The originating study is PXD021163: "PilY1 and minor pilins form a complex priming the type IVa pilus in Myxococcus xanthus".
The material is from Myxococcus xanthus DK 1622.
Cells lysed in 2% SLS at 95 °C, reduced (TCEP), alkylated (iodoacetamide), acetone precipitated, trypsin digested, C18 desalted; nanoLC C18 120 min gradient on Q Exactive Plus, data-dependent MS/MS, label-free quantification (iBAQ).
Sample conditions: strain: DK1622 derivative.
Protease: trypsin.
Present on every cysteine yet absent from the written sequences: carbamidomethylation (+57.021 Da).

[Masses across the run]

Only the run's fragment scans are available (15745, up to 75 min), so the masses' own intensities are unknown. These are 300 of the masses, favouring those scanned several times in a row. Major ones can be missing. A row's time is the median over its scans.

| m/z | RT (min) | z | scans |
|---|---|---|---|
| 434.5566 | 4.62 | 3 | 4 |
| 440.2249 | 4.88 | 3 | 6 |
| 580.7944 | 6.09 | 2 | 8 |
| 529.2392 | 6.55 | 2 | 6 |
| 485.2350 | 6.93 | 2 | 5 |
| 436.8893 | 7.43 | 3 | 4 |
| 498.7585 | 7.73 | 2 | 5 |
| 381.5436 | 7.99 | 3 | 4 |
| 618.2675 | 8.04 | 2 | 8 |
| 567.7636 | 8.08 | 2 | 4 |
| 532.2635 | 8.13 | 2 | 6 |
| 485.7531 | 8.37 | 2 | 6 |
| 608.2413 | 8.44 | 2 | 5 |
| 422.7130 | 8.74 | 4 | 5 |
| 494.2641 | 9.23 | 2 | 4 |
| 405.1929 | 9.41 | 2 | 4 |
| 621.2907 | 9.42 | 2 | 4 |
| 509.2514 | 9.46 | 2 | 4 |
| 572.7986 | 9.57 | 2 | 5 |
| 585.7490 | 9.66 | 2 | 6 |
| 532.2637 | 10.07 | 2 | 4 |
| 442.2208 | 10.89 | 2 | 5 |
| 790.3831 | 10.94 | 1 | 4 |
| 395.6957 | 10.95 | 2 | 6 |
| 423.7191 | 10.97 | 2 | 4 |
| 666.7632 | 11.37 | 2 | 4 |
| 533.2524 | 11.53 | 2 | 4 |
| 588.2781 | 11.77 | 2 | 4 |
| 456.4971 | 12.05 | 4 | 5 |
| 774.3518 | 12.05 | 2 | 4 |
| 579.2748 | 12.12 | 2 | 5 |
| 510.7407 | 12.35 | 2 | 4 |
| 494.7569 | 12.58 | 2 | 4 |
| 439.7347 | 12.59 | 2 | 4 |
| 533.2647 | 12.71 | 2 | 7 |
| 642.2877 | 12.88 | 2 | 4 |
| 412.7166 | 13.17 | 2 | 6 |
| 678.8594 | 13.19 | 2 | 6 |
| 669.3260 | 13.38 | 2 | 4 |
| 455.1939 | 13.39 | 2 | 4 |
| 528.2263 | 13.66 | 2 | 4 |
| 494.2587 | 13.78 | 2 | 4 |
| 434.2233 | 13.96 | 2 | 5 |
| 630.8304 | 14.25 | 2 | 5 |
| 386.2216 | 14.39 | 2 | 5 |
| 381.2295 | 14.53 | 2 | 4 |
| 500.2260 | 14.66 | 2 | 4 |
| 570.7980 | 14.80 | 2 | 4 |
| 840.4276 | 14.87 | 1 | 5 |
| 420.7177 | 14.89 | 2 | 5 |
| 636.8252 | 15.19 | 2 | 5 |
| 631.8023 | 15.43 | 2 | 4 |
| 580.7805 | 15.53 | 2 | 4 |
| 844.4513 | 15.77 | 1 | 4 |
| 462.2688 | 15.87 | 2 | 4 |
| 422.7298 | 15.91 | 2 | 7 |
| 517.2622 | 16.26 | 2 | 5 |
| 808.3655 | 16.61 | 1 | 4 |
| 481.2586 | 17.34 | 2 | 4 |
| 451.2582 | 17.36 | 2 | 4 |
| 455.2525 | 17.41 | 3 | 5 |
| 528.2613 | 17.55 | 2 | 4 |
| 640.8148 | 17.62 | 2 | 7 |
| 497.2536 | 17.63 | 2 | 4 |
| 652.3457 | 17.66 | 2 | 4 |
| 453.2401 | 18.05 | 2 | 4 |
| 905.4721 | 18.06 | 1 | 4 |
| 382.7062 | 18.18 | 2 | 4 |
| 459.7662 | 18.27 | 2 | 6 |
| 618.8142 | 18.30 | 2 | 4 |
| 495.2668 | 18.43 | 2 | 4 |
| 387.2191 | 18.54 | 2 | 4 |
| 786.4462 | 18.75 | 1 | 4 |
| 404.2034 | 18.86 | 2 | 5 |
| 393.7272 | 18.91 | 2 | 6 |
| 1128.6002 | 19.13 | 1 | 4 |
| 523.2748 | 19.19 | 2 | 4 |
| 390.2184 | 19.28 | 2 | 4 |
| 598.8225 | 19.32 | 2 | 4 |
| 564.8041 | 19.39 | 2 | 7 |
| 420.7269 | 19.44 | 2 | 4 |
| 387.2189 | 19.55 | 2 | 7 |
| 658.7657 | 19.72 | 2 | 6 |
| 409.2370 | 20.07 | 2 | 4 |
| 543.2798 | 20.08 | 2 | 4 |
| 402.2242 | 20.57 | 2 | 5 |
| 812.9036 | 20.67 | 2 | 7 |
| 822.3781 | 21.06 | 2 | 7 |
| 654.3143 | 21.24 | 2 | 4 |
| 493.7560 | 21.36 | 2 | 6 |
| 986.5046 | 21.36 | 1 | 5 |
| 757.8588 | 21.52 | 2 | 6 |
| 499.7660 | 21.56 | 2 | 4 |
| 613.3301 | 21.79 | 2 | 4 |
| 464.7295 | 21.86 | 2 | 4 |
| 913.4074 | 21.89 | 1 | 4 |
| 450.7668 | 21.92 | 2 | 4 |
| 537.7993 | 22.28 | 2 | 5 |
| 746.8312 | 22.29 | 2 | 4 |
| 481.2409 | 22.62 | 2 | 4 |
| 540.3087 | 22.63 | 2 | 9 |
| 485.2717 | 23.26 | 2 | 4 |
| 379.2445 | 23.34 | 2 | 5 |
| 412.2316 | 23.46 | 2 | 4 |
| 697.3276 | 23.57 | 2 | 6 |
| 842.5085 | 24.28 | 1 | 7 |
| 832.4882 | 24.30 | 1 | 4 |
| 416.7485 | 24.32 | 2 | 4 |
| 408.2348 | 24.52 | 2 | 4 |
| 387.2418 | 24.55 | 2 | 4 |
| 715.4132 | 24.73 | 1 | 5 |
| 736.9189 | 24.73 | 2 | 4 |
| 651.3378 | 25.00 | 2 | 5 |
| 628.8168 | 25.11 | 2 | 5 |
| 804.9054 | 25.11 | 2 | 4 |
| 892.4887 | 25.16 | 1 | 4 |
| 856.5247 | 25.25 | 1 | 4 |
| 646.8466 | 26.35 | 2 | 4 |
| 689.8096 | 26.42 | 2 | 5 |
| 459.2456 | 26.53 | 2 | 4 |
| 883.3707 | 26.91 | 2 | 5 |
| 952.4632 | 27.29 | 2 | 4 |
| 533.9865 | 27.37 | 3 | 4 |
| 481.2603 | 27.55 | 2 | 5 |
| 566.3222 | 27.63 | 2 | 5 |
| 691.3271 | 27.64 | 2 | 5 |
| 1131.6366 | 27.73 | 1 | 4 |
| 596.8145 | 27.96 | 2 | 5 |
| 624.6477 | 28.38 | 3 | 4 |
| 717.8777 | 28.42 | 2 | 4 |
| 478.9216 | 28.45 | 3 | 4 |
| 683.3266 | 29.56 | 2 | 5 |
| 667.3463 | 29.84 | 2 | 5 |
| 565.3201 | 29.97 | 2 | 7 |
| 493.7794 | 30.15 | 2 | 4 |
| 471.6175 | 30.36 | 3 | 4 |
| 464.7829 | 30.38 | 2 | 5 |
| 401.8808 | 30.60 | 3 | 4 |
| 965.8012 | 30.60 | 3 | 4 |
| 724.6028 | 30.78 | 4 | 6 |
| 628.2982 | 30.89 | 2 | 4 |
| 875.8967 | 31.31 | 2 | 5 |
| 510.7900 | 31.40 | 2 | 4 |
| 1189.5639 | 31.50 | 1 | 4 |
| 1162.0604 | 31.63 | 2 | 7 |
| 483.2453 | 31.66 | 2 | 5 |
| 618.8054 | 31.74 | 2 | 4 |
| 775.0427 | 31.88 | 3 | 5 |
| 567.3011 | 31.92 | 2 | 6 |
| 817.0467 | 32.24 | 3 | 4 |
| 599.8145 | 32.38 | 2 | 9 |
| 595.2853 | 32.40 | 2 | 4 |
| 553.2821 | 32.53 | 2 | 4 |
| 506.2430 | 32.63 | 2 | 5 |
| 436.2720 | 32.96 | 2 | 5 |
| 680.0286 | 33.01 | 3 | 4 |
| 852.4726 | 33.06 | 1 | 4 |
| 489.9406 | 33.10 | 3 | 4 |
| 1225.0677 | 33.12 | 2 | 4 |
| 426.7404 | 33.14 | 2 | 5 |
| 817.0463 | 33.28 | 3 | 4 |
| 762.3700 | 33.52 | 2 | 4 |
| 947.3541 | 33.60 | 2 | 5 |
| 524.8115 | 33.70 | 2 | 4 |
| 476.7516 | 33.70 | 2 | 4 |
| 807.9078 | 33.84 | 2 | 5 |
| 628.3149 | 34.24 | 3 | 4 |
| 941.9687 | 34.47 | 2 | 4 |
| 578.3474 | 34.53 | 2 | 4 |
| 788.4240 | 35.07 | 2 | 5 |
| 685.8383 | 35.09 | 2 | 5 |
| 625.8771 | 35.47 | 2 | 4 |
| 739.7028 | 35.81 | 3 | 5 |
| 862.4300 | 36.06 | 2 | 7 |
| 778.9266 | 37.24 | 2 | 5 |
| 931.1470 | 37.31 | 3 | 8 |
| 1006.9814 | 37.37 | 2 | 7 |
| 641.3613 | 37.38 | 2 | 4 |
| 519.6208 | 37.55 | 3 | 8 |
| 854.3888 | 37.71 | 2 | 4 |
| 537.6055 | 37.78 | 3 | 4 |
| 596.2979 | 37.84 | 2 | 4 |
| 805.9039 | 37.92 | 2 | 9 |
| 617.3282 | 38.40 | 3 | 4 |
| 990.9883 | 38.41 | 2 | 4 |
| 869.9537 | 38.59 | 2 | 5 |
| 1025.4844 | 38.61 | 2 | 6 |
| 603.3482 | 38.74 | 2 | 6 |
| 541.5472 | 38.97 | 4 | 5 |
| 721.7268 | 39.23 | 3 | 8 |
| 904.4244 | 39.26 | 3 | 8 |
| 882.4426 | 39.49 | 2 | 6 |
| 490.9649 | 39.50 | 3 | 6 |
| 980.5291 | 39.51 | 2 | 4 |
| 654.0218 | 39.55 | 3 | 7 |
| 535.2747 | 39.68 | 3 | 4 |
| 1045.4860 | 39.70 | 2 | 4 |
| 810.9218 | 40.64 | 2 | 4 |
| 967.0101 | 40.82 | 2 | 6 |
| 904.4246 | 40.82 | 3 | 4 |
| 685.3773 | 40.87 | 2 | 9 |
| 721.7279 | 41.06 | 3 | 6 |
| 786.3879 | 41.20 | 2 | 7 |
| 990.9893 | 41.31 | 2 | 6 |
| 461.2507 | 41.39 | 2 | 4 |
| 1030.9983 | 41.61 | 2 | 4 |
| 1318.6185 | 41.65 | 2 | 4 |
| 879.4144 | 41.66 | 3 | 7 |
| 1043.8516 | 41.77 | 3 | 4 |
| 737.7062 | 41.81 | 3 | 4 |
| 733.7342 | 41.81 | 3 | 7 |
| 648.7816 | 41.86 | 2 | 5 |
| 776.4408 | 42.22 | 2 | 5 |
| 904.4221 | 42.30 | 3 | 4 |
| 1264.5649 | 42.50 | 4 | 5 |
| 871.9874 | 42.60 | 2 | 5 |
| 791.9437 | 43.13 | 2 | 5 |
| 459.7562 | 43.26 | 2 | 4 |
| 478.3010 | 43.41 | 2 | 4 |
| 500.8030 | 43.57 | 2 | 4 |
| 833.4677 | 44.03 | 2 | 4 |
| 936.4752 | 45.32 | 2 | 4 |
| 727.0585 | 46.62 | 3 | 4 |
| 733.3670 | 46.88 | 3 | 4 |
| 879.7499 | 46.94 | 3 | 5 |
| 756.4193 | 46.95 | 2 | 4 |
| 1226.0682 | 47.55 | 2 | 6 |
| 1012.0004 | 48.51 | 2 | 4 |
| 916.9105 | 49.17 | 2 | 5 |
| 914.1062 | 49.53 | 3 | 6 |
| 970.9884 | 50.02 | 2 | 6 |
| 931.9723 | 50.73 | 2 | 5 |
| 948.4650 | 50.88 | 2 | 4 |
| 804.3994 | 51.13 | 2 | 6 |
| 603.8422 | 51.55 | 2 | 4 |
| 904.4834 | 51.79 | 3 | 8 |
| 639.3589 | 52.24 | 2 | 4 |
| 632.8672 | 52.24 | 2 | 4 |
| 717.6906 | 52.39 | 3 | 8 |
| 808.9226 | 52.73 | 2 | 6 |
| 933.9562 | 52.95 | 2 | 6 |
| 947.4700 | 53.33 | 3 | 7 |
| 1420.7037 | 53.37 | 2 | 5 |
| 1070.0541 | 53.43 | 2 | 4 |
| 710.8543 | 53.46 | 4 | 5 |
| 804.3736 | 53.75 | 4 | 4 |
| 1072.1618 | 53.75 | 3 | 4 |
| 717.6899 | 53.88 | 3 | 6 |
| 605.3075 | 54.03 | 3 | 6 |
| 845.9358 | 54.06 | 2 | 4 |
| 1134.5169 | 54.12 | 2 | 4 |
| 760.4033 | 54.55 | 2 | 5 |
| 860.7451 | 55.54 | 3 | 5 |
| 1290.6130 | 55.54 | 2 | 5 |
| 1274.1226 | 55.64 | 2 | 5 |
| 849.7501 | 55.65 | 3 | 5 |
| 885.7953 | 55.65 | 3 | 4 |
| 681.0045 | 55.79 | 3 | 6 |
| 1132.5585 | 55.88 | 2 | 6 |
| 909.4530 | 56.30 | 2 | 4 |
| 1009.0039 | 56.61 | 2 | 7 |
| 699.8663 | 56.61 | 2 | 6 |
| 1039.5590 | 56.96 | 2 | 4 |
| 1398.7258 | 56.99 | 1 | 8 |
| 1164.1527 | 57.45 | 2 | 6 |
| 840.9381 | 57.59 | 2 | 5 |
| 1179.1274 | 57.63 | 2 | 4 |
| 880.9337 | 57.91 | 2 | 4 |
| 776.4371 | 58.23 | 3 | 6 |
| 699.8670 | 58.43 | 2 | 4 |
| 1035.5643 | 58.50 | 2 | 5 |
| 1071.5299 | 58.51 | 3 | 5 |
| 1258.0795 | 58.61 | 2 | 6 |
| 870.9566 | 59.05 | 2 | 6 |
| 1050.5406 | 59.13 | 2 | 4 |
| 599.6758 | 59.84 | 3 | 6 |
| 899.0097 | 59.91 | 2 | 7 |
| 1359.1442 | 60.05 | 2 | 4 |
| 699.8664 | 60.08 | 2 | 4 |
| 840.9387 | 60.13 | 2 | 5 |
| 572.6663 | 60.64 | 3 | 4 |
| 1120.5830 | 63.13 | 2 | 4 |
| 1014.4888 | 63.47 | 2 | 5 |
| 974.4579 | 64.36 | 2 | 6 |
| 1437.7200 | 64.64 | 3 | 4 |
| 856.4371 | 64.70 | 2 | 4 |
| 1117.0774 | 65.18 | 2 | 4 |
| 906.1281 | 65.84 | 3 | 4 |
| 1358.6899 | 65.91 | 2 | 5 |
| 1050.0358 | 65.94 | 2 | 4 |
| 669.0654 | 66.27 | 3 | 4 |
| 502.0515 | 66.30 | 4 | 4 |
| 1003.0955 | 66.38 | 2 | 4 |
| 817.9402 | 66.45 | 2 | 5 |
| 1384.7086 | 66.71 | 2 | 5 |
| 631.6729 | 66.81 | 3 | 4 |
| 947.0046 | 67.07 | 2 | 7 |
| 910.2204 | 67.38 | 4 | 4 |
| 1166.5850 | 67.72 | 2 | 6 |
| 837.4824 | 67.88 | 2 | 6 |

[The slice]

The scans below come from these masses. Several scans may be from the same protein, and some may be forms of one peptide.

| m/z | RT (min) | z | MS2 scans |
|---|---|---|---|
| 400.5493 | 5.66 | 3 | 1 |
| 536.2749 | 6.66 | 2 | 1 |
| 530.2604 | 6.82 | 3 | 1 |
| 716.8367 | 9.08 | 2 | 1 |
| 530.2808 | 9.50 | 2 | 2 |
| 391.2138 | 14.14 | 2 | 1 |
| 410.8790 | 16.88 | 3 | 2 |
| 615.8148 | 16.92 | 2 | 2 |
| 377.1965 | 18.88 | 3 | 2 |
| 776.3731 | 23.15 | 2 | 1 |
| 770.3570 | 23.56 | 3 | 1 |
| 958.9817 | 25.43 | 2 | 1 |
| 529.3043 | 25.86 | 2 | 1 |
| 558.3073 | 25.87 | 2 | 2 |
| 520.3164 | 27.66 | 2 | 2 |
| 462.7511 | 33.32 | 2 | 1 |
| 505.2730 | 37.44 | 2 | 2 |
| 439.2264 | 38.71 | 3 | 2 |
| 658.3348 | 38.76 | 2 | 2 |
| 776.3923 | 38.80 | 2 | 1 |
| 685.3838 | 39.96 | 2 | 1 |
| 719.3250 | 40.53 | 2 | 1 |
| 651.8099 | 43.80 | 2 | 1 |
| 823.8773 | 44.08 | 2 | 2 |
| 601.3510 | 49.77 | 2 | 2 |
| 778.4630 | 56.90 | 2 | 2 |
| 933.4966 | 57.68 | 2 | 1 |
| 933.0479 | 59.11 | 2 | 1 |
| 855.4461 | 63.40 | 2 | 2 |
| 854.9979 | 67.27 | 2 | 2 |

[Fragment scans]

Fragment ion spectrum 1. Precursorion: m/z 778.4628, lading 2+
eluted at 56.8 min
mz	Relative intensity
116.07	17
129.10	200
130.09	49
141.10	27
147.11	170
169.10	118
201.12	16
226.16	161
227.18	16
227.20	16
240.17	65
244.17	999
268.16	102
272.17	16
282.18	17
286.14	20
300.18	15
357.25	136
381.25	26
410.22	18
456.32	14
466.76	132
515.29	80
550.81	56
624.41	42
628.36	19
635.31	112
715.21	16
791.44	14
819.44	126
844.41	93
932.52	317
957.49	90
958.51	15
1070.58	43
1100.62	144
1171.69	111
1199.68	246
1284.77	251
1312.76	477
Peak labels:
y1 147.11
y2 244.17
y3 357.25
y4 456.32
y6 624.41
b5 635.31
b7 819.44
b7++ 410.22
b8 932.52
b8++ 466.76
b9++ 515.29
b10 1100.62
b10++ 550.81
b11 1199.68
b12 1312.76
y1-H2O 129.10
y1-NH3 130.09
y2-H2O 226.16
a7 791.44
a11 1171.69
a12 1284.77
internal PA-CO 141.10
internal PA 169.10
internal IL 227.18
internal PAV 268.16
internal LPAV 381.25
Best match: RSYIDAILPAVLPK, 0.99
From: TonB family protein (MXAN_0821, Q1DE39)

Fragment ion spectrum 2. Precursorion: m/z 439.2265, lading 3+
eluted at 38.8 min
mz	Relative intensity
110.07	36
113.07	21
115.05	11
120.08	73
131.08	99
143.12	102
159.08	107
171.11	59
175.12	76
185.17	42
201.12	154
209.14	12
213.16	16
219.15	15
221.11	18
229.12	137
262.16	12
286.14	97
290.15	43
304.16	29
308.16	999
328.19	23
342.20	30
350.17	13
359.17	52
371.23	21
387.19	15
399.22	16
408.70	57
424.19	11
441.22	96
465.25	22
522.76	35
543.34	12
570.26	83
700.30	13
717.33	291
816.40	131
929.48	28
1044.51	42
Peak labels:
y1 175.12
y2 304.16
y3 441.22
y3++ 221.11
y4 570.26
y5 717.33
y5++ 359.17
y6 816.40
y6++ 408.70
y7 929.48
y7++ 465.25
y8 1044.51
y8++ 522.76
b2 159.08
b4 387.19
y3-NH3 424.19
a2 131.08
internal GL-CO 143.12
internal GL 171.11
internal LV-CO 185.17
internal LD-CO 201.12
internal LV 213.16
internal LD 229.12
internal GLD 286.14
internal DLV 328.19
internal LDL 342.20
internal GLDL 399.22
immonium H 110.07
immonium F 120.08
Best match: TGLDLVFEHER, 0.50; or TGLDIVFEHER, 0.50
From: TonB family protein (MXAN_0821, Q1DE39)

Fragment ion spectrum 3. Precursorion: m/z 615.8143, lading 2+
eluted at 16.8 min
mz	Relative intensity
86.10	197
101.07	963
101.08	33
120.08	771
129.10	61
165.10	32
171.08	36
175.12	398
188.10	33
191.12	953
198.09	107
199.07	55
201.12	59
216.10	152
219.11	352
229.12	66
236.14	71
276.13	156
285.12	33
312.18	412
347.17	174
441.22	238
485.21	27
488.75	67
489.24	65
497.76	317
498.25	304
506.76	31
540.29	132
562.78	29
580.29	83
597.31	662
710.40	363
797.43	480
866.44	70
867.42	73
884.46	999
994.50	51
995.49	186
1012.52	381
Peak labels:
y1 175.12
y2 312.18
y3 441.22
y4 540.29
y5 597.31
y6 710.40
y7 797.43
y8 884.46
y9 1012.52
y9++ 506.76
y10++ 580.29
b2 219.11
b3 347.17
y8-NH3 867.42
y9-H2O 994.50
y9-NH3 995.49
y9-H2O++ 497.76
y9-NH3++ 498.25
a2 191.12
internal QS-CO 188.10
internal QS-H2O 198.09
internal SL 201.12
internal QS 216.10
internal VE 229.12
internal FQ 276.13
immonium L/I 86.10
immonium Q 101.07
immonium F 120.08
Best match: AFQSSLGVEHR, 0.99
From: TonB family protein (MXAN_0821, Q1DE39)

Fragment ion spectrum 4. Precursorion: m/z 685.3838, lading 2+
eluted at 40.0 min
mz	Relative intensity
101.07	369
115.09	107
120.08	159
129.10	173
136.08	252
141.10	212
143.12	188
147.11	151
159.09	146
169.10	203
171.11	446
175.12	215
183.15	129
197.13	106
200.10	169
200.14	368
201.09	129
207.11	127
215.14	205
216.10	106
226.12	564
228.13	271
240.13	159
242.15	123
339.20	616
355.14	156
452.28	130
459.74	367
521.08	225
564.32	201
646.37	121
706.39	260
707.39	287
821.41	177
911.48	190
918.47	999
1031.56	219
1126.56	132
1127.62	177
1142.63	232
Peak labels:
y1 147.11
y12 1142.63
b2 228.13
y1-H2O 129.10
a2 200.14
Best match: NLGPSGVTLVVADK, 0.55; or IPQLPPGDYTLR, 0.05
From: Phosphoserine aminotransferase (serC, Q1D2L9), if the peptide is right

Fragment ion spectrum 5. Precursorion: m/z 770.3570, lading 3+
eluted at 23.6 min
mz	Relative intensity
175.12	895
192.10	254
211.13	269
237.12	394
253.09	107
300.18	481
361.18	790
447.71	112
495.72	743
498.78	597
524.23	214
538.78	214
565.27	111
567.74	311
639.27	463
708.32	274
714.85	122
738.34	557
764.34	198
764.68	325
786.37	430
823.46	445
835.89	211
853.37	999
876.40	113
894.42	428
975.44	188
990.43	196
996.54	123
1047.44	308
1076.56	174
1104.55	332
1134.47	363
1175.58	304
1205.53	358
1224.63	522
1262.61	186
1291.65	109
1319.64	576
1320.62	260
Peak labels:
y1 175.12
y3 361.18
y5 639.27
y6 738.34
y7 853.37
y8 990.43
y8++ 495.72
y9 1047.44
y9++ 524.23
y10 1134.47
y10++ 567.74
y11 1205.53
y13++ 708.32
b5 565.27
b8 894.42
b8++ 447.71
b10 1104.55
b11 1175.58
b12 1262.61
b13 1319.64
b15++ 786.37
b16++ 835.89
b8-H2O 876.40
a2 237.12
a13 1291.65
precursor-H2O+++ 764.34
precursor-NH3+++ 764.68
internal HD 253.09
Best match: YTSGRPMTPLASGHDVYDADR, 0.99
From: TonB family protein (MXAN_0821, Q1DE39)

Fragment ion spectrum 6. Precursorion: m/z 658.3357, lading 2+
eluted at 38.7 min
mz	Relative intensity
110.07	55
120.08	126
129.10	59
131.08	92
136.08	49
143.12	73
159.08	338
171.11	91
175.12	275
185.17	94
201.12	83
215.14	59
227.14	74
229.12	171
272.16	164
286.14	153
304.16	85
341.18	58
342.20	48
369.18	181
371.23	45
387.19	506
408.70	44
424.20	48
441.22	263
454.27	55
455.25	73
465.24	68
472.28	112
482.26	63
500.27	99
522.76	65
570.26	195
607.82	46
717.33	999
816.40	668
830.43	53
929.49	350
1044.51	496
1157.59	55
Peak labels:
y1 175.12
y2 304.16
y3 441.22
y4 570.26
y5 717.33
y6 816.40
y6++ 408.70
y7 929.49
y7++ 465.24
y8 1044.51
y8++ 522.76
y9 1157.59
y10++ 607.82
b2 159.08
b3 272.16
b4 387.19
b5 500.27
y3-NH3 424.20
b4-H2O 369.18
b5-H2O 482.26
a2 131.08
a5 472.28
internal GL-CO 143.12
internal GL 171.11
internal LD-CO 201.12
internal LD 229.12
internal GLD 286.14
internal LDL 342.20
immonium H 110.07
immonium F 120.08
Best match: TGLDLVFEHER, 0.50; or TGLDIVFEHER, 0.50
From: TonB family protein (MXAN_0821, Q1DE39)

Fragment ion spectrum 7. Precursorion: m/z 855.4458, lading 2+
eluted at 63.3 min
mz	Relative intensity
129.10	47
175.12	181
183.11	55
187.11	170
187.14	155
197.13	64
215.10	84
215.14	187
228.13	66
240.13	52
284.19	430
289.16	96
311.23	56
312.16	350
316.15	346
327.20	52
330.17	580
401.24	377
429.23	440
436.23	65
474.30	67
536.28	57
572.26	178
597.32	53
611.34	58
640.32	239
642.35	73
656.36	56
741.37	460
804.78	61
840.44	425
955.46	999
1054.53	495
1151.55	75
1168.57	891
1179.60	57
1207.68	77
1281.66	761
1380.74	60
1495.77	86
Peak labels:
y1 175.12
y2 289.16
y3 436.23
y5 640.32
y6 741.37
y7 840.44
y8 955.46
y9 1054.53
y10 1168.57
y11 1281.66
y13 1495.77
b2 215.14
b3 330.17
b4 429.23
b6 656.36
y10-NH3 1151.55
b2-H2O 197.13
b3-H2O 312.16
a2 187.14
a4 401.24
internal DV-CO 187.11
internal DV 215.10
internal LN 228.13
internal TDV 316.15
internal VLN 327.20
Best match: ITDVLNVDVTGFFNR, 0.99
From: TonB family protein (MXAN_0821, Q1DE39)

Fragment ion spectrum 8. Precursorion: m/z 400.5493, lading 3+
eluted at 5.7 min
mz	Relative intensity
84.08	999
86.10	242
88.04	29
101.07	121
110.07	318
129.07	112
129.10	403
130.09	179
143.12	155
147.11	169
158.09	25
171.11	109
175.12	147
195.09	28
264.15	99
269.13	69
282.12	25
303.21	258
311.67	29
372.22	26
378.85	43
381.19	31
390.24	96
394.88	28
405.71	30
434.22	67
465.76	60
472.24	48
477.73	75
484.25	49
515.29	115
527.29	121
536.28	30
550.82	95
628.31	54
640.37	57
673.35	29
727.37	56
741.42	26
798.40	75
Peak labels:
y1 147.11
y4 390.24
y5 527.29
y5++ 264.15
y6 640.37
y7 741.42
y9++ 472.24
y11++ 536.28
b7 673.35
b8++ 405.71
b9++ 434.22
b10++ 477.73
y1-H2O 129.10
y1-NH3 130.09
y4-H2O 372.22
precursor-NH3+++ 394.88
internal HGS 282.12
internal HGSV 381.19
immonium K-NH3 84.08
immonium L/I 86.10
immonium D 88.04
immonium H 110.07
Best match: KGASDTLHGSVK, 0.99
From: TonB family protein (MXAN_0821, Q1DE39)

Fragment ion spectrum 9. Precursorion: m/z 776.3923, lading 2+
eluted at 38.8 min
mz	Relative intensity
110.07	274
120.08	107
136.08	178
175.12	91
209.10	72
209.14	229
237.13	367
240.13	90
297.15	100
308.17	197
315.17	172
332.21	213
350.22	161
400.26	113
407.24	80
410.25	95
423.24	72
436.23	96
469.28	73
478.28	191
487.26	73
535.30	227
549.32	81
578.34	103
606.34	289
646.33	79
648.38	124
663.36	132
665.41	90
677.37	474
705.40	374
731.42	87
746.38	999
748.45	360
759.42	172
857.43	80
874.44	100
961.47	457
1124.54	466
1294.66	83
Peak labels:
y1 175.12
y3 423.24
y6 746.38
y7 874.44
y8 961.47
y9 1124.54
y11 1294.66
b4 315.17
y7-NH3 857.43
b3-H2O 240.13
b4-H2O 297.15
b5-H2O 410.25
immonium F 120.08
immonium Y 136.08
Best match: GSLGLYSQPPETFR, 0.99
From: TonB family protein (MXAN_0821, Q1DE39)

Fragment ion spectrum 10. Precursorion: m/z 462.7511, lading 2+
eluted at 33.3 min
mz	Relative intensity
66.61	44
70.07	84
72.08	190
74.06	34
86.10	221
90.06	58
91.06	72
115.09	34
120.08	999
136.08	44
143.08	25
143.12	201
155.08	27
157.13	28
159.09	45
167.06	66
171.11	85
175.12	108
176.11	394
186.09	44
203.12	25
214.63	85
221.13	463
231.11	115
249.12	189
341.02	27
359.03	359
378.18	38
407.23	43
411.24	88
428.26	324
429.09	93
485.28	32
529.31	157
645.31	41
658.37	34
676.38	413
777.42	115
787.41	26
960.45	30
Peak labels:
y1 175.12
y4 428.26
y4++ 214.63
y5 529.31
y6 676.38
y7 777.42
b2 249.12
y4-NH3 411.24
y6-H2O 658.37
b2-H2O 231.11
b3-H2O 378.18
a2 221.13
internal PG 155.08
immonium P 70.07
immonium V 72.08
immonium T 74.06
immonium F 120.08
Best match: FTFTPGVR, 0.99
From: TonB family protein (MXAN_0821, Q1DE39)

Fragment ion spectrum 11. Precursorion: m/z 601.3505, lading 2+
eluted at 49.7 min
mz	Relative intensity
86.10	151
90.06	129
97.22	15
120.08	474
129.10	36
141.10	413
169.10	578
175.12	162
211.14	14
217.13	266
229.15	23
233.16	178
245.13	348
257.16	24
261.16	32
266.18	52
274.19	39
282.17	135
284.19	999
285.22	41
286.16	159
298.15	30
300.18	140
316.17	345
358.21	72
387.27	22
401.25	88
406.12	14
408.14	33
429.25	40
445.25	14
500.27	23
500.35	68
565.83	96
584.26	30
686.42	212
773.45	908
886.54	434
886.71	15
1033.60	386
Peak labels:
y1 175.12
y2 274.19
y3 387.27
y4 500.35
y6 686.42
y7 773.45
y8 886.54
y9 1033.60
y10++ 565.83
b2 169.10
b3 316.17
b4 429.25
y2-NH3 257.16
b3-H2O 298.15
a2 141.10
a4 401.25
internal PF-CO 217.13
internal FI-CO 233.16
internal PF 245.13
internal FI 261.16
internal PFI 358.21
internal PFIS 445.25
immonium L/I 86.10
immonium F 120.08
Best match: APFISGELLVR, 0.99
From: TonB family protein (MXAN_0821, Q1DE39)

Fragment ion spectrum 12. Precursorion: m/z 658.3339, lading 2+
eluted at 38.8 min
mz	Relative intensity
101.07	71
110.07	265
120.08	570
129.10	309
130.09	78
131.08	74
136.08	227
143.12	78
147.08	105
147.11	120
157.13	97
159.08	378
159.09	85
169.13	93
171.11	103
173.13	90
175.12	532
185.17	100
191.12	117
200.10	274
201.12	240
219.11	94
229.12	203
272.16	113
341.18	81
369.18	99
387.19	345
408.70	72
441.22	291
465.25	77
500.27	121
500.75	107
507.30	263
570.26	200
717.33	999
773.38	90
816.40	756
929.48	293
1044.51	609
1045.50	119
Peak labels:
y1 175.12
y3 441.22
y4 570.26
y5 717.33
y6 816.40
y6++ 408.70
y7 929.48
y8 1044.51
b2 159.08
b3 272.16
b4 387.19
b5 500.27
b4-H2O 369.18
a2 131.08
internal GL-CO 143.12
internal GL 171.11
internal LD-CO 201.12
internal LD 229.12
immonium H 110.07
immonium F 120.08
Best match: TGLDLVFEHER, 0.50; or TGLDIVFEHER, 0.50
From: TonB family protein (MXAN_0821, Q1DE39)

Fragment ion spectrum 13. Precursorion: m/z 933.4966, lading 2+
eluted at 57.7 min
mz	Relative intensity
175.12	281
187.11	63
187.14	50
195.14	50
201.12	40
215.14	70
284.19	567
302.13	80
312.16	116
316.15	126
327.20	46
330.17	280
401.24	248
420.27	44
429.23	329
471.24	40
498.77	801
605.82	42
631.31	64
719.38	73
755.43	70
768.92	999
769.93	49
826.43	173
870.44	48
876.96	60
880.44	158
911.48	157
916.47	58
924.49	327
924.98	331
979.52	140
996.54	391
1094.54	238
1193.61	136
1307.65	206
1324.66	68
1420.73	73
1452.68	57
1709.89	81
Against scan 7, this peptide measures about 156.10 Da heavier. Recurring here: scan 7's b2, b3, b4 and y1. Shifted by that mass: that scan's y7 to 996.54 (y8 here), y10 to 1324.66 (y11 here).
Peak labels:
y1 175.12
y8 996.54
y8++ 498.77
y10++ 605.82
y11 1324.66
y12++ 719.38
y13++ 768.92
y14++ 826.43
y15++ 876.96
b2 215.14
b3 330.17
b4 429.23
b7 755.43
y7-NH3 880.44
y8-NH3 979.52
y9-NH3 1094.54
y10-NH3 1193.61
y11-NH3 1307.65
y12-NH3 1420.73
b3-H2O 312.16
a2 187.14
a4 401.24
precursor-H2O++ 924.49
precursor-NH3++ 924.98
internal VT 201.12
internal TDV 316.15
internal VLN 327.20
Best match: ITDVLNVDVTGFFNRR, 0.99
From: TonB family protein (MXAN_0821, Q1DE39)

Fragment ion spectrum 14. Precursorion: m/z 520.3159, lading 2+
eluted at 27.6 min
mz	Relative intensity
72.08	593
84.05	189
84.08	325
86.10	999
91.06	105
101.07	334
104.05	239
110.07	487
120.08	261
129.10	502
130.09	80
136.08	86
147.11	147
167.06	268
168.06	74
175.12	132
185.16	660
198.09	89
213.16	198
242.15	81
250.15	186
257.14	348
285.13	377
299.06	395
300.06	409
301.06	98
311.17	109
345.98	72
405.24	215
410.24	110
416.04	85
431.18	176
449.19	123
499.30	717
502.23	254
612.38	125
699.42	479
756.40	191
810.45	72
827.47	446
Peak labels:
y1 175.12
y5 499.30
y5++ 250.15
y6 612.38
y7 699.42
y8 827.47
b2 213.16
y8-NH3 810.45
y8-H2O++ 405.24
b4-H2O 410.24
a2 185.16
internal IQ 242.15
immonium V 72.08
immonium Q-NH3 84.05
immonium L/I 86.10
immonium Q 101.07
Best match: VIQSLPGVAR, 0.99
From: TonB family protein (MXAN_0821, Q1DE39)

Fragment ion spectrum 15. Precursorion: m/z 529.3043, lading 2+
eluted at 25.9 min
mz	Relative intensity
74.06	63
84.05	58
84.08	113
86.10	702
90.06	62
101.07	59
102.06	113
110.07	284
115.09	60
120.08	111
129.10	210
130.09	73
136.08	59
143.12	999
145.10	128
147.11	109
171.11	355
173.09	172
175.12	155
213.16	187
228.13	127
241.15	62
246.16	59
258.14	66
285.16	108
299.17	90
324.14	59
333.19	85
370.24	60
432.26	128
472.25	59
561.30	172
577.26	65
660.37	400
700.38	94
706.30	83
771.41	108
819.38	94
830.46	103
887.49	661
Peak labels:
y1 175.12
y3 333.19
y4 432.26
y5 561.30
y6 660.37
y9 887.49
b2 171.11
b3 228.13
b4 285.16
a2 143.12
internal IV 213.16
internal VGT 258.14
immonium T 74.06
immonium E-H2O 84.05
immonium L/I 86.10
immonium E 102.06
Best match: AVGGIVEVGTR, 0.99
From: TonB family protein (MXAN_0821, Q1DE39)

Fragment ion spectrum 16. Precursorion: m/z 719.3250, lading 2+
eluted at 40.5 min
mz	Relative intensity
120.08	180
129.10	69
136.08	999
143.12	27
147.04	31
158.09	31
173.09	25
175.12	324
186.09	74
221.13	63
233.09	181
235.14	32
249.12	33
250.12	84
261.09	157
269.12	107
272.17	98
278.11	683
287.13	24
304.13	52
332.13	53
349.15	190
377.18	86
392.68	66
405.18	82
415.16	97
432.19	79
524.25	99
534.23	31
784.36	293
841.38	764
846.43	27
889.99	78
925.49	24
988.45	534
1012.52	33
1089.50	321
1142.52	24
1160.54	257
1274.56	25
Peak labels:
y1 175.12
y3 377.18
y4 524.25
y6 784.36
y6++ 392.68
y7 841.38
y8 988.45
y9 1089.50
y10 1160.54
b2 278.11
b3 349.15
y1-NH3 158.09
y10-H2O 1142.52
b2-NH3 261.09
b3-NH3 332.13
b4-H2O 432.19
a2 250.12
internal AT 173.09
internal NA 186.09
internal TF-CO 221.13
internal TF 249.12
internal NAT-H2O 269.12
internal NAT 287.13
immonium F 120.08
immonium Y 136.08
Best match: YNATFGPYFSDR, 0.99
From: TonB family protein (MXAN_0821, Q1DE39)

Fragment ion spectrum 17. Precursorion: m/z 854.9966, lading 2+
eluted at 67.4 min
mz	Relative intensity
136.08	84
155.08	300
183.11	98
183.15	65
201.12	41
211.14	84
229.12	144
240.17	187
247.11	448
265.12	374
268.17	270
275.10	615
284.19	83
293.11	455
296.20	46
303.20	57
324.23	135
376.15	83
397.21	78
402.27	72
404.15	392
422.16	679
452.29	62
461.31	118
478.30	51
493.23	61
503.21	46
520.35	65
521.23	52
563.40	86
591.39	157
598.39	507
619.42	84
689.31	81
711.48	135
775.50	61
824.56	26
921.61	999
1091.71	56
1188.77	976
Peak labels:
y3 303.20
y4 402.27
y6 598.39
y7 711.48
y8 824.56
y9 921.61
y9++ 461.31
y11 1091.71
y12 1188.77
b2 293.11
b3 422.16
b4 521.23
b2-H2O 275.10
b3-H2O 404.15
b4-H2O 503.21
a2 265.12
a4 493.23
internal PG 155.08
internal IP-CO 183.15
internal EV-CO 201.12
internal IP 211.14
internal EV 229.12
internal PGI 268.17
internal PVV 296.20
internal IPI 324.23
internal PVVGV 452.29
internal PGIPI 478.30
internal PILPV 520.35
internal PGIPIL 591.39
internal PILPVV 619.42
immonium Y 136.08
Best match: EYEVPGIPILPVVGVK, 0.99
From: TonB family protein (MXAN_0821, Q1DE39)

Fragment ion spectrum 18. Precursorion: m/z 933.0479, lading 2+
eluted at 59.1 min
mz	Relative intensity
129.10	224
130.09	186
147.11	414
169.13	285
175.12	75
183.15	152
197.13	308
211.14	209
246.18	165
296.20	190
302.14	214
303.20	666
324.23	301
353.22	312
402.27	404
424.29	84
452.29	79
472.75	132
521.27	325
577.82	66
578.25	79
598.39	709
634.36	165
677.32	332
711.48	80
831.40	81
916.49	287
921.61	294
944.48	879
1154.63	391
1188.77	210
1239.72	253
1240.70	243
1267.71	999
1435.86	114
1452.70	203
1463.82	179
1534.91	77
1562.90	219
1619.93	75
Compared with scan 17, the neutral mass is about 156.10 Da heavier. Recurring here: that scan's y3, y4, y6, y7, y9 and y12. Moved by the same mass: scan 17's b3 to 578.25 (b4 here), b4 to 677.32 (b5 here).
Peak labels:
y1 147.11
y2 246.18
y3 303.20
y4 402.27
y6 598.39
y7 711.48
y9 921.61
y12 1188.77
b4 578.25
b5 677.32
b7 831.40
b8 944.48
b8++ 472.75
b9++ 521.27
b10 1154.63
b10++ 577.82
b11 1267.71
b11++ 634.36
b13 1463.82
b14 1562.90
b15 1619.93
y1-H2O 129.10
y1-NH3 130.09
a8 916.49
a14 1534.91
internal VP-CO 169.13
internal IP-CO 183.15
internal VP 197.13
internal IP 211.14
internal PVV 296.20
internal IPI 324.23
internal PVVG 353.22
internal PVVGV 452.29
Best match: REYEVPGIPILPVVGVK, 0.99
From: TonB family protein (MXAN_0821, Q1DE39)

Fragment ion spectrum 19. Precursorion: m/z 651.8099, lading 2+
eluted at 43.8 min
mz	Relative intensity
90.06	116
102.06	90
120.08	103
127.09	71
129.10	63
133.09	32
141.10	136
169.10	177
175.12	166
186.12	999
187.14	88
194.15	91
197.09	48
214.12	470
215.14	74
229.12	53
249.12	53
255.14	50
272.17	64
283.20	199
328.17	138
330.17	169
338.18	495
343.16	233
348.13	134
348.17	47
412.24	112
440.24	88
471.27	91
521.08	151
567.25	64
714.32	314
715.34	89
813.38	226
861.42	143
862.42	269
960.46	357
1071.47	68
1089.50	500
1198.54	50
Peak labels:
y1 175.12
y2 338.18
y4 567.25
y5 714.32
y6 813.38
y7 960.46
y8 1089.50
b2 214.12
b3 343.16
b2-NH3 197.09
a2 186.12
internal VE 229.12
immonium E 102.06
immonium F 120.08
Best match: NVEFVFNDYR, 0.99
From: TonB family protein (MXAN_0821, Q1DE39)

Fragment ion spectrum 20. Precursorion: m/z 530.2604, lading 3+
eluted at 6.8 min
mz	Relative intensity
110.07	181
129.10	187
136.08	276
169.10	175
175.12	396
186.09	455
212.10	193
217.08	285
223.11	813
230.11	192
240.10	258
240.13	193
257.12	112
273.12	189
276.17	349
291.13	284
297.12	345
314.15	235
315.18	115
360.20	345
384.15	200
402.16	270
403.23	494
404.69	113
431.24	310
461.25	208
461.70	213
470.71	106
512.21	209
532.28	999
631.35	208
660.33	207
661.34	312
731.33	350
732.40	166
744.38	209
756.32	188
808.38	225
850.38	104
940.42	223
Peak labels:
y1 175.12
y4 360.20
y5 431.24
y6 532.28
y7 631.35
y8 732.40
b3 315.18
b9-H2O 940.42
b9-H2O++ 470.71
internal AGG 186.09
internal TAG-H2O 212.10
internal TAG 230.11
internal AGGA 257.12
Best match: RGTPNDDTTVTAGGAR, 0.99
From: TonB family protein (MXAN_0821, Q1DE39)

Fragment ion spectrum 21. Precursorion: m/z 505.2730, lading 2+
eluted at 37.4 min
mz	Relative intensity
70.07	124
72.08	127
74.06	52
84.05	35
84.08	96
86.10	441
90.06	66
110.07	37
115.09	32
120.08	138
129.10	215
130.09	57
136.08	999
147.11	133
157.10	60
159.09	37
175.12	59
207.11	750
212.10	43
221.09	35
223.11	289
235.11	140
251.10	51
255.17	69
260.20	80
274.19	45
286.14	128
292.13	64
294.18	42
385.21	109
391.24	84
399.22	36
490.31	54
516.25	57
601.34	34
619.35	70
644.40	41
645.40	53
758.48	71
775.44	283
Peak labels:
y1 147.11
y2 260.20
y3 391.24
y4 490.31
y5 619.35
y7 775.44
b2 235.11
b3 292.13
y1-H2O 129.10
y1-NH3 130.09
y5-H2O 601.34
a2 207.11
internal GV 157.10
internal YG 221.09
internal GVE 286.14
internal GVEV 385.21
immonium V 72.08
immonium E-H2O 84.05
immonium K-NH3 84.08
immonium L/I 86.10
immonium Y 136.08
Best match: AYGVEVMLK, 0.99
From: TonB family protein (MXAN_0821, Q1DE39)

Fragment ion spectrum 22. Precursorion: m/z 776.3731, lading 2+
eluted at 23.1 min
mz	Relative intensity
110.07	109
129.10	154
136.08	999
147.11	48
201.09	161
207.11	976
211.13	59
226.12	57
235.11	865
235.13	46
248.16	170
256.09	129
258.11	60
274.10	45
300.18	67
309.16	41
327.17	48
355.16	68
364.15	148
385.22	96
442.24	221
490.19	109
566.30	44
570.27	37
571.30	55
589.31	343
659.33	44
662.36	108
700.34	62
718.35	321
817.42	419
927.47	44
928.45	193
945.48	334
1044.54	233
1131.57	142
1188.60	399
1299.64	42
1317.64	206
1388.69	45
Peak labels:
y1 147.11
y2 248.16
y3 385.22
y4 442.24
y5 589.31
y6 718.35
y7 817.42
y8 945.48
y9 1044.54
y10 1131.57
y10++ 566.30
y11 1188.60
y12 1317.64
y12++ 659.33
y13 1388.69
b2 235.11
b3 364.15
y1-H2O 129.10
y5-H2O 571.30
y6-H2O 700.34
y8-H2O 927.47
y8-NH3 928.45
y12-H2O 1299.64
b5-H2O 490.19
a2 207.11
internal AE 201.09
internal EGS-H2O 256.09
internal AEG 258.11
internal EGS 274.10
immonium H 110.07
immonium Y 136.08
Best match: YAEGSVQVEFGHTK, 0.99
From: Ribonuclease PH (rph, Q1DAT4)

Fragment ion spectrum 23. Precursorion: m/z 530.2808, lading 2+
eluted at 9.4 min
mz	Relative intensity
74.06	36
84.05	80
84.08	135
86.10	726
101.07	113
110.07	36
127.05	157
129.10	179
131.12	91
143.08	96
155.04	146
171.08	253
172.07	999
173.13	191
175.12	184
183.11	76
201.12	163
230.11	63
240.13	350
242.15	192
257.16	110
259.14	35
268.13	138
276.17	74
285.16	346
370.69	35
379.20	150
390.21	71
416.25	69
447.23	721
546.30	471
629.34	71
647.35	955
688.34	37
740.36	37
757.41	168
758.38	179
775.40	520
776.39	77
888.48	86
Peak labels:
y1 175.12
y2 276.17
y3 390.21
y4 447.23
y5 546.30
y6 647.35
y7 775.40
b2 172.07
b3 285.16
y2-NH3 259.14
y6-H2O 629.34
y7-NH3 758.38
y7-H2O++ 379.20
b2-NH3 155.04
b3-NH3 268.13
a3 257.16
internal TV-CO 173.13
internal TV-H2O 183.11
internal TV 201.12
internal QT 230.11
internal LQ 242.15
immonium T 74.06
immonium Q-NH3 84.05
immonium L/I 86.10
immonium Q 101.07
Best match: GNLQTVGNTR, 0.99
From: TonB family protein (MXAN_0821, Q1DE39)

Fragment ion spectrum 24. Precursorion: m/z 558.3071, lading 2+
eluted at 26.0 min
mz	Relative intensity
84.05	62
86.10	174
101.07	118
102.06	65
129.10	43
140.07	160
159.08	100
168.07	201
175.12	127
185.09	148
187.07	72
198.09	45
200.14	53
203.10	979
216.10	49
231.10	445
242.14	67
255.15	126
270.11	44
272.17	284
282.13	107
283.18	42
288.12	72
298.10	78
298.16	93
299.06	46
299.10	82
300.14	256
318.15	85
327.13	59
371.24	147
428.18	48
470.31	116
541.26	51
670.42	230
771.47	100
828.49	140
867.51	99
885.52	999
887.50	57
Peak labels:
y1 175.12
y2 272.17
y3 371.24
y4 470.31
y6 670.42
y7 771.47
y8 828.49
y9 885.52
b2 231.10
b3 288.12
y2-NH3 255.15
y9-H2O 867.51
b3-H2O 270.11
b4-H2O 327.13
b5-H2O 428.18
b6-H2O 541.26
a2 203.10
internal GT 159.08
internal EG 187.07
internal GGT-H2O 198.09
internal GGT 216.10
immonium E-H2O 84.05
immonium L/I 86.10
immonium E 102.06
Best match: TEGGTLSVVPR, 0.99
From: TonB family protein (MXAN_0821, Q1DE39)

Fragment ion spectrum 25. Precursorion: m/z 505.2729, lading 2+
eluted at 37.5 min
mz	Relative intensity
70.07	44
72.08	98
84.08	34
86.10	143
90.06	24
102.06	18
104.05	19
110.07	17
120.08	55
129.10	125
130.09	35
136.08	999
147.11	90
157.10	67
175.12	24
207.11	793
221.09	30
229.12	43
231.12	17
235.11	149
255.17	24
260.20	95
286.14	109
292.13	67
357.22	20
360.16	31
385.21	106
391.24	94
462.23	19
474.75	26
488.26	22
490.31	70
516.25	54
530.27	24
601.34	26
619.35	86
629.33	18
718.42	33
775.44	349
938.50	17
Same precursor as scan 21 and at about the same time. Recurring here: that scan's b2, b3, y1, y2, y3, y4, y5 and y7.
Peak labels:
y1 147.11
y2 260.20
y3 391.24
y4 490.31
y5 619.35
y6 718.42
y7 775.44
y8 938.50
b2 235.11
b3 292.13
y1-H2O 129.10
y1-NH3 130.09
y5-H2O 601.34
a2 207.11
internal GV 157.10
internal YG 221.09
internal VE 229.12
internal VM 231.12
internal GVE 286.14
internal EVM 360.16
internal GVEV 385.21
immonium V 72.08
immonium K-NH3 84.08
immonium L/I 86.10
immonium E 102.06
immonium M 104.05
immonium Y 136.08
Best match: AYGVEVMLK, 0.99
From: TonB family protein (MXAN_0821, Q1DE39)

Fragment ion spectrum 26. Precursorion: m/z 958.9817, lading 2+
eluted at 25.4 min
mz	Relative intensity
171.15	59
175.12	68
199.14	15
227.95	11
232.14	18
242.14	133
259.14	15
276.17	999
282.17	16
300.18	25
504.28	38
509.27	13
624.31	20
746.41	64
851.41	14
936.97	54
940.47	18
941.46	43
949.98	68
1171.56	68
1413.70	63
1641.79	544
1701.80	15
Peak labels:
y1 175.12
y2 276.17
y4 504.28
y6 746.41
y8++ 509.27
y10++ 624.31
b2 199.14
b11 1171.56
b13 1413.70
b15 1641.79
y2-NH3 259.14
y15-NH3 1701.80
y15-NH3++ 851.41
a2 171.15
precursor-H2O++ 949.98
Best match: VVSTGPETERDLELDTR, 0.90
From: TonB family protein (MXAN_0821, Q1DE39)

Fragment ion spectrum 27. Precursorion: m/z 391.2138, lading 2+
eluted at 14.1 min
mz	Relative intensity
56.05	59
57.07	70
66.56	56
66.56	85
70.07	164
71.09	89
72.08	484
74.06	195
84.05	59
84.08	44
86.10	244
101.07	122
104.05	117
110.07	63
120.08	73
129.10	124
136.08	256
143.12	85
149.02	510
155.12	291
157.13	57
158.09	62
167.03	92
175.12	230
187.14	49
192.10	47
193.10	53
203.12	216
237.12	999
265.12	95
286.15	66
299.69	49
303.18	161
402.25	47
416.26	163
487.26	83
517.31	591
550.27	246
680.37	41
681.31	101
Peak labels:
y1 175.12
y3 303.18
y4 416.26
y5 517.31
y6 680.37
b2 265.12
y1-NH3 158.09
y3-NH3 286.15
a1 74.06
a2 237.12
immonium L/I 86.10
immonium Y 136.08
Best match: TYTLGAR, 0.99
From: TonB family protein (MXAN_0821, Q1DE39)

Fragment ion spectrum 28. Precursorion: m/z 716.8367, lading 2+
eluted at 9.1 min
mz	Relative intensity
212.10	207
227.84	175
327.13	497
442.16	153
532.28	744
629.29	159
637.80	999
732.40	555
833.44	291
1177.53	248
Peak labels:
y6 532.28
y8 732.40
y9 833.44
y12 1177.53
y13++ 637.80
y13-NH3++ 629.29
internal PN 212.10
internal PND 327.13
Best match: GTPNDDTTVTAGGAR, 0.90
From: TonB family protein (MXAN_0821, Q1DE39)

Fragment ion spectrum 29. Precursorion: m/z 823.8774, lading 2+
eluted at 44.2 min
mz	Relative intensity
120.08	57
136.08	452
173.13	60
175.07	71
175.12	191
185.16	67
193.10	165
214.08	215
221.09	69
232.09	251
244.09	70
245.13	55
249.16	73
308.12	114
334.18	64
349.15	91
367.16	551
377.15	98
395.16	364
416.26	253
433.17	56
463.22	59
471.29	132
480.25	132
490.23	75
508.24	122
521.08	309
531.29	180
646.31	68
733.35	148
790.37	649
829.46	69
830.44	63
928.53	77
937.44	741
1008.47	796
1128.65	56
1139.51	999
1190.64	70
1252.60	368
Peak labels:
y1 175.12
y3 416.26
y4 531.29
y5 646.31
y6 733.35
y7 790.37
y8 937.44
y9 1008.47
y10 1139.51
y11 1252.60
b2 175.07
b3 232.09
b4 395.16
b5 508.24
b3-H2O 214.08
b4-H2O 377.15
b5-H2O 490.23
a4 367.16
a5 480.25
internal GY-CO 193.10
internal GY 221.09
internal DQ 244.09
internal IM 245.13
internal SGY 308.12
internal GYI 334.18
immonium F 120.08
immonium Y 136.08
Best match: SSGYIMAFGSDDQLR, 0.99
From: TonB family protein (MXAN_0821, Q1DE39)

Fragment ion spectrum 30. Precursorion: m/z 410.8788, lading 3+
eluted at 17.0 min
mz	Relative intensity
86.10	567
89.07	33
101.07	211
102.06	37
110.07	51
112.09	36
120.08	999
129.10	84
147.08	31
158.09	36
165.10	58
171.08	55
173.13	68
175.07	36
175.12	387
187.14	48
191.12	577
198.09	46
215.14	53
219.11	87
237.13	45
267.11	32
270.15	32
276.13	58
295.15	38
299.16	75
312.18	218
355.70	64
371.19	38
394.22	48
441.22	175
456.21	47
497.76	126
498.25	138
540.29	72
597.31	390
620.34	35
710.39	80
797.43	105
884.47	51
The same neutral mass as scan 3, at another charge and at about the same time. The peaks in common include that scan's y1, y2, y3, y4, y5, y6, y7 and y8.
Peak labels:
y1 175.12
y2 312.18
y3 441.22
y4 540.29
y5 597.31
y5++ 299.16
y6 710.39
y6++ 355.70
y7 797.43
y8 884.47
b2 219.11
y1-NH3 158.09
y2-NH3 295.15
y9-H2O++ 497.76
y9-NH3++ 498.25
a2 191.12
internal SS-CO 147.08
internal SS 175.07
internal EH 267.11
internal FQ 276.13
immonium L/I 86.10
immonium Q 101.07
immonium E 102.06
immonium H 110.07
immonium R-NH3 112.09
immonium F 120.08
Best match: AFQSSLGVEHR, 0.99
From: TonB family protein (MXAN_0821, Q1DE39)

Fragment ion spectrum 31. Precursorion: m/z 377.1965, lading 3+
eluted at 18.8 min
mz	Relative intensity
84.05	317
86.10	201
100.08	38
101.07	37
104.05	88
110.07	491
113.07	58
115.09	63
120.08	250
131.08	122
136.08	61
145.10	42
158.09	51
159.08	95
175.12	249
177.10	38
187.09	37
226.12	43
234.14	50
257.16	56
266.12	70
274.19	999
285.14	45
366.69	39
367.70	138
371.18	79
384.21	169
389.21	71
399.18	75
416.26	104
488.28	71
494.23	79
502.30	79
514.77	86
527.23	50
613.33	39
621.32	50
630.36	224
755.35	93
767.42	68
Peak labels:
y1 175.12
y2 274.19
y3 389.21
y4 502.30
y5 630.36
y6 767.42
y6++ 384.21
y9++ 514.77
b2 159.08
y1-NH3 158.09
y2-NH3 257.16
y5-NH3 613.33
a2 131.08
internal HQ 266.12
internal FH 285.14
internal GGFH 399.18
internal HQLD 494.23
immonium Q-NH3 84.05
immonium L/I 86.10
immonium Q 101.07
immonium H 110.07
immonium F 120.08
Best match: TGGFHQLDVR, 0.99
From: TonB family protein (MXAN_0821, Q1DE39)

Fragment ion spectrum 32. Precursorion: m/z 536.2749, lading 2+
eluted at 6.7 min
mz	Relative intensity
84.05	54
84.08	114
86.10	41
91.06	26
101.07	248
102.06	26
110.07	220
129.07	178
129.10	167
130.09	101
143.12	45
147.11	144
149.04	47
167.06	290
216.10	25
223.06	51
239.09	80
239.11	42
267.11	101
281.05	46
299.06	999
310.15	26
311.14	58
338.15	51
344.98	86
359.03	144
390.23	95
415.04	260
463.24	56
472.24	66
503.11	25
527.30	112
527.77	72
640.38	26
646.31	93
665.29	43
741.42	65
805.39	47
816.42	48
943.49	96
Against scan 8, the neutral mass is about 128.09 Da lighter. Recurring here: scan 8's y1, y4, y5, y6, y7 and y9++.
Peak labels:
y1 147.11
y4 390.23
y5 527.30
y6 640.38
y7 741.42
y9 943.49
y9++ 472.24
b2 129.07
b3 216.10
y1-H2O 129.10
y1-NH3 130.09
y9-H2O++ 463.24
a2 101.07
precursor-NH3++ 527.77
immonium K-NH3 84.08
immonium L/I 86.10
immonium H 110.07
Best match: GASDTLHGSVK, 0.99
From: TonB family protein (MXAN_0821, Q1DE39)

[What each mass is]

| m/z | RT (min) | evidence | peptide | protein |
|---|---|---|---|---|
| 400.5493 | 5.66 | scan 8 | KGASDTLHGSVK | TonB family protein (Q1DE39) |
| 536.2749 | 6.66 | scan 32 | GASDTLHGSVK | TonB family protein (Q1DE39) |
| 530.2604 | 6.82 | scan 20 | RGTPNDDTTVTAGGAR | TonB family protein (Q1DE39) |
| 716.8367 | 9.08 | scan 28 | GTPNDDTTVTAGGAR | TonB family protein (Q1DE39) |
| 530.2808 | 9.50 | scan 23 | GNLQTVGNTR | TonB family protein (Q1DE39) |
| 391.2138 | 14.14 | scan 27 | TYTLGAR | TonB family protein (Q1DE39) |
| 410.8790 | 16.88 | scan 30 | AFQSSLGVEHR | TonB family protein (Q1DE39) |
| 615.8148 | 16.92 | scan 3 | AFQSSLGVEHR | TonB family protein (Q1DE39) |
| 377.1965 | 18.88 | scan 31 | TGGFHQLDVR | TonB family protein (Q1DE39) |
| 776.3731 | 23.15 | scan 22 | YAEGSVQVEFGHTK | rph |
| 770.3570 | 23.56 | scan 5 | YTSGRPMTPLASGHDVYDADR | TonB family protein (Q1DE39) |
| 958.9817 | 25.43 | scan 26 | VVSTGPETERDLELDTR | TonB family protein (Q1DE39) |
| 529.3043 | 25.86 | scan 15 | AVGGIVEVGTR | TonB family protein (Q1DE39) |
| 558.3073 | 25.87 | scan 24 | TEGGTLSVVPR | TonB family protein (Q1DE39) |
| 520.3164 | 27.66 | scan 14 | VIQSLPGVAR | TonB family protein (Q1DE39) |
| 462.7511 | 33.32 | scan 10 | FTFTPGVR | TonB family protein (Q1DE39) |
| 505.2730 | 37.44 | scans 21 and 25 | AYGVEVMLK | TonB family protein (Q1DE39) |
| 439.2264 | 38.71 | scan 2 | TGLDLVFEHER (I or L uncertain) | TonB family protein (Q1DE39) |
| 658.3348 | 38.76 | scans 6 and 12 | TGLDLVFEHER (I or L uncertain) | TonB family protein (Q1DE39) |
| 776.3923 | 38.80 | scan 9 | GSLGLYSQPPETFR | TonB family protein (Q1DE39) |
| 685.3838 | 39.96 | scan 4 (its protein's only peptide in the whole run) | NLGPSGVTLVVADK (uncertain) | serC, if the peptide is right (rests on one peptide) |
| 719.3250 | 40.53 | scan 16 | YNATFGPYFSDR | TonB family protein (Q1DE39) |
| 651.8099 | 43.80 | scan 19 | NVEFVFNDYR | TonB family protein (Q1DE39) |
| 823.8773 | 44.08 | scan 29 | SSGYIMAFGSDDQLR | TonB family protein (Q1DE39) |
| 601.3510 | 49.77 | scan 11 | APFISGELLVR | TonB family protein (Q1DE39) |
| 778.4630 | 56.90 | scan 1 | RSYIDAILPAVLPK | TonB family protein (Q1DE39) |
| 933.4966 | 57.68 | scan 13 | ITDVLNVDVTGFFNRR | TonB family protein (Q1DE39) |
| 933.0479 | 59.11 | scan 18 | REYEVPGIPILPVVGVK | TonB family protein (Q1DE39) |
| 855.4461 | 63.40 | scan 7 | ITDVLNVDVTGFFNR | TonB family protein (Q1DE39) |
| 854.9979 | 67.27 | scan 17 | EYEVPGIPILPVVGVK | TonB family protein (Q1DE39) |

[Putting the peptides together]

- Scans 1, 2, 3, 5, 6, 7, 8, 9, 10, 11, 12, 13, 14, 15, 16, 17, 18, 19, 20, 21, 23, 24, 25, 26, 27, 28, 29, 30, 31 and 32: 26 peptides of TonB family protein (MXAN_0821, Q1DE39). These scans cover residues 280-300, 351-373, 399-423, 437-484, 527-533, 548-558, 608-625, 647-660, 676-702, 733-741, 819-839, 842-863, 889-898 and 901-917 of its 920 residues.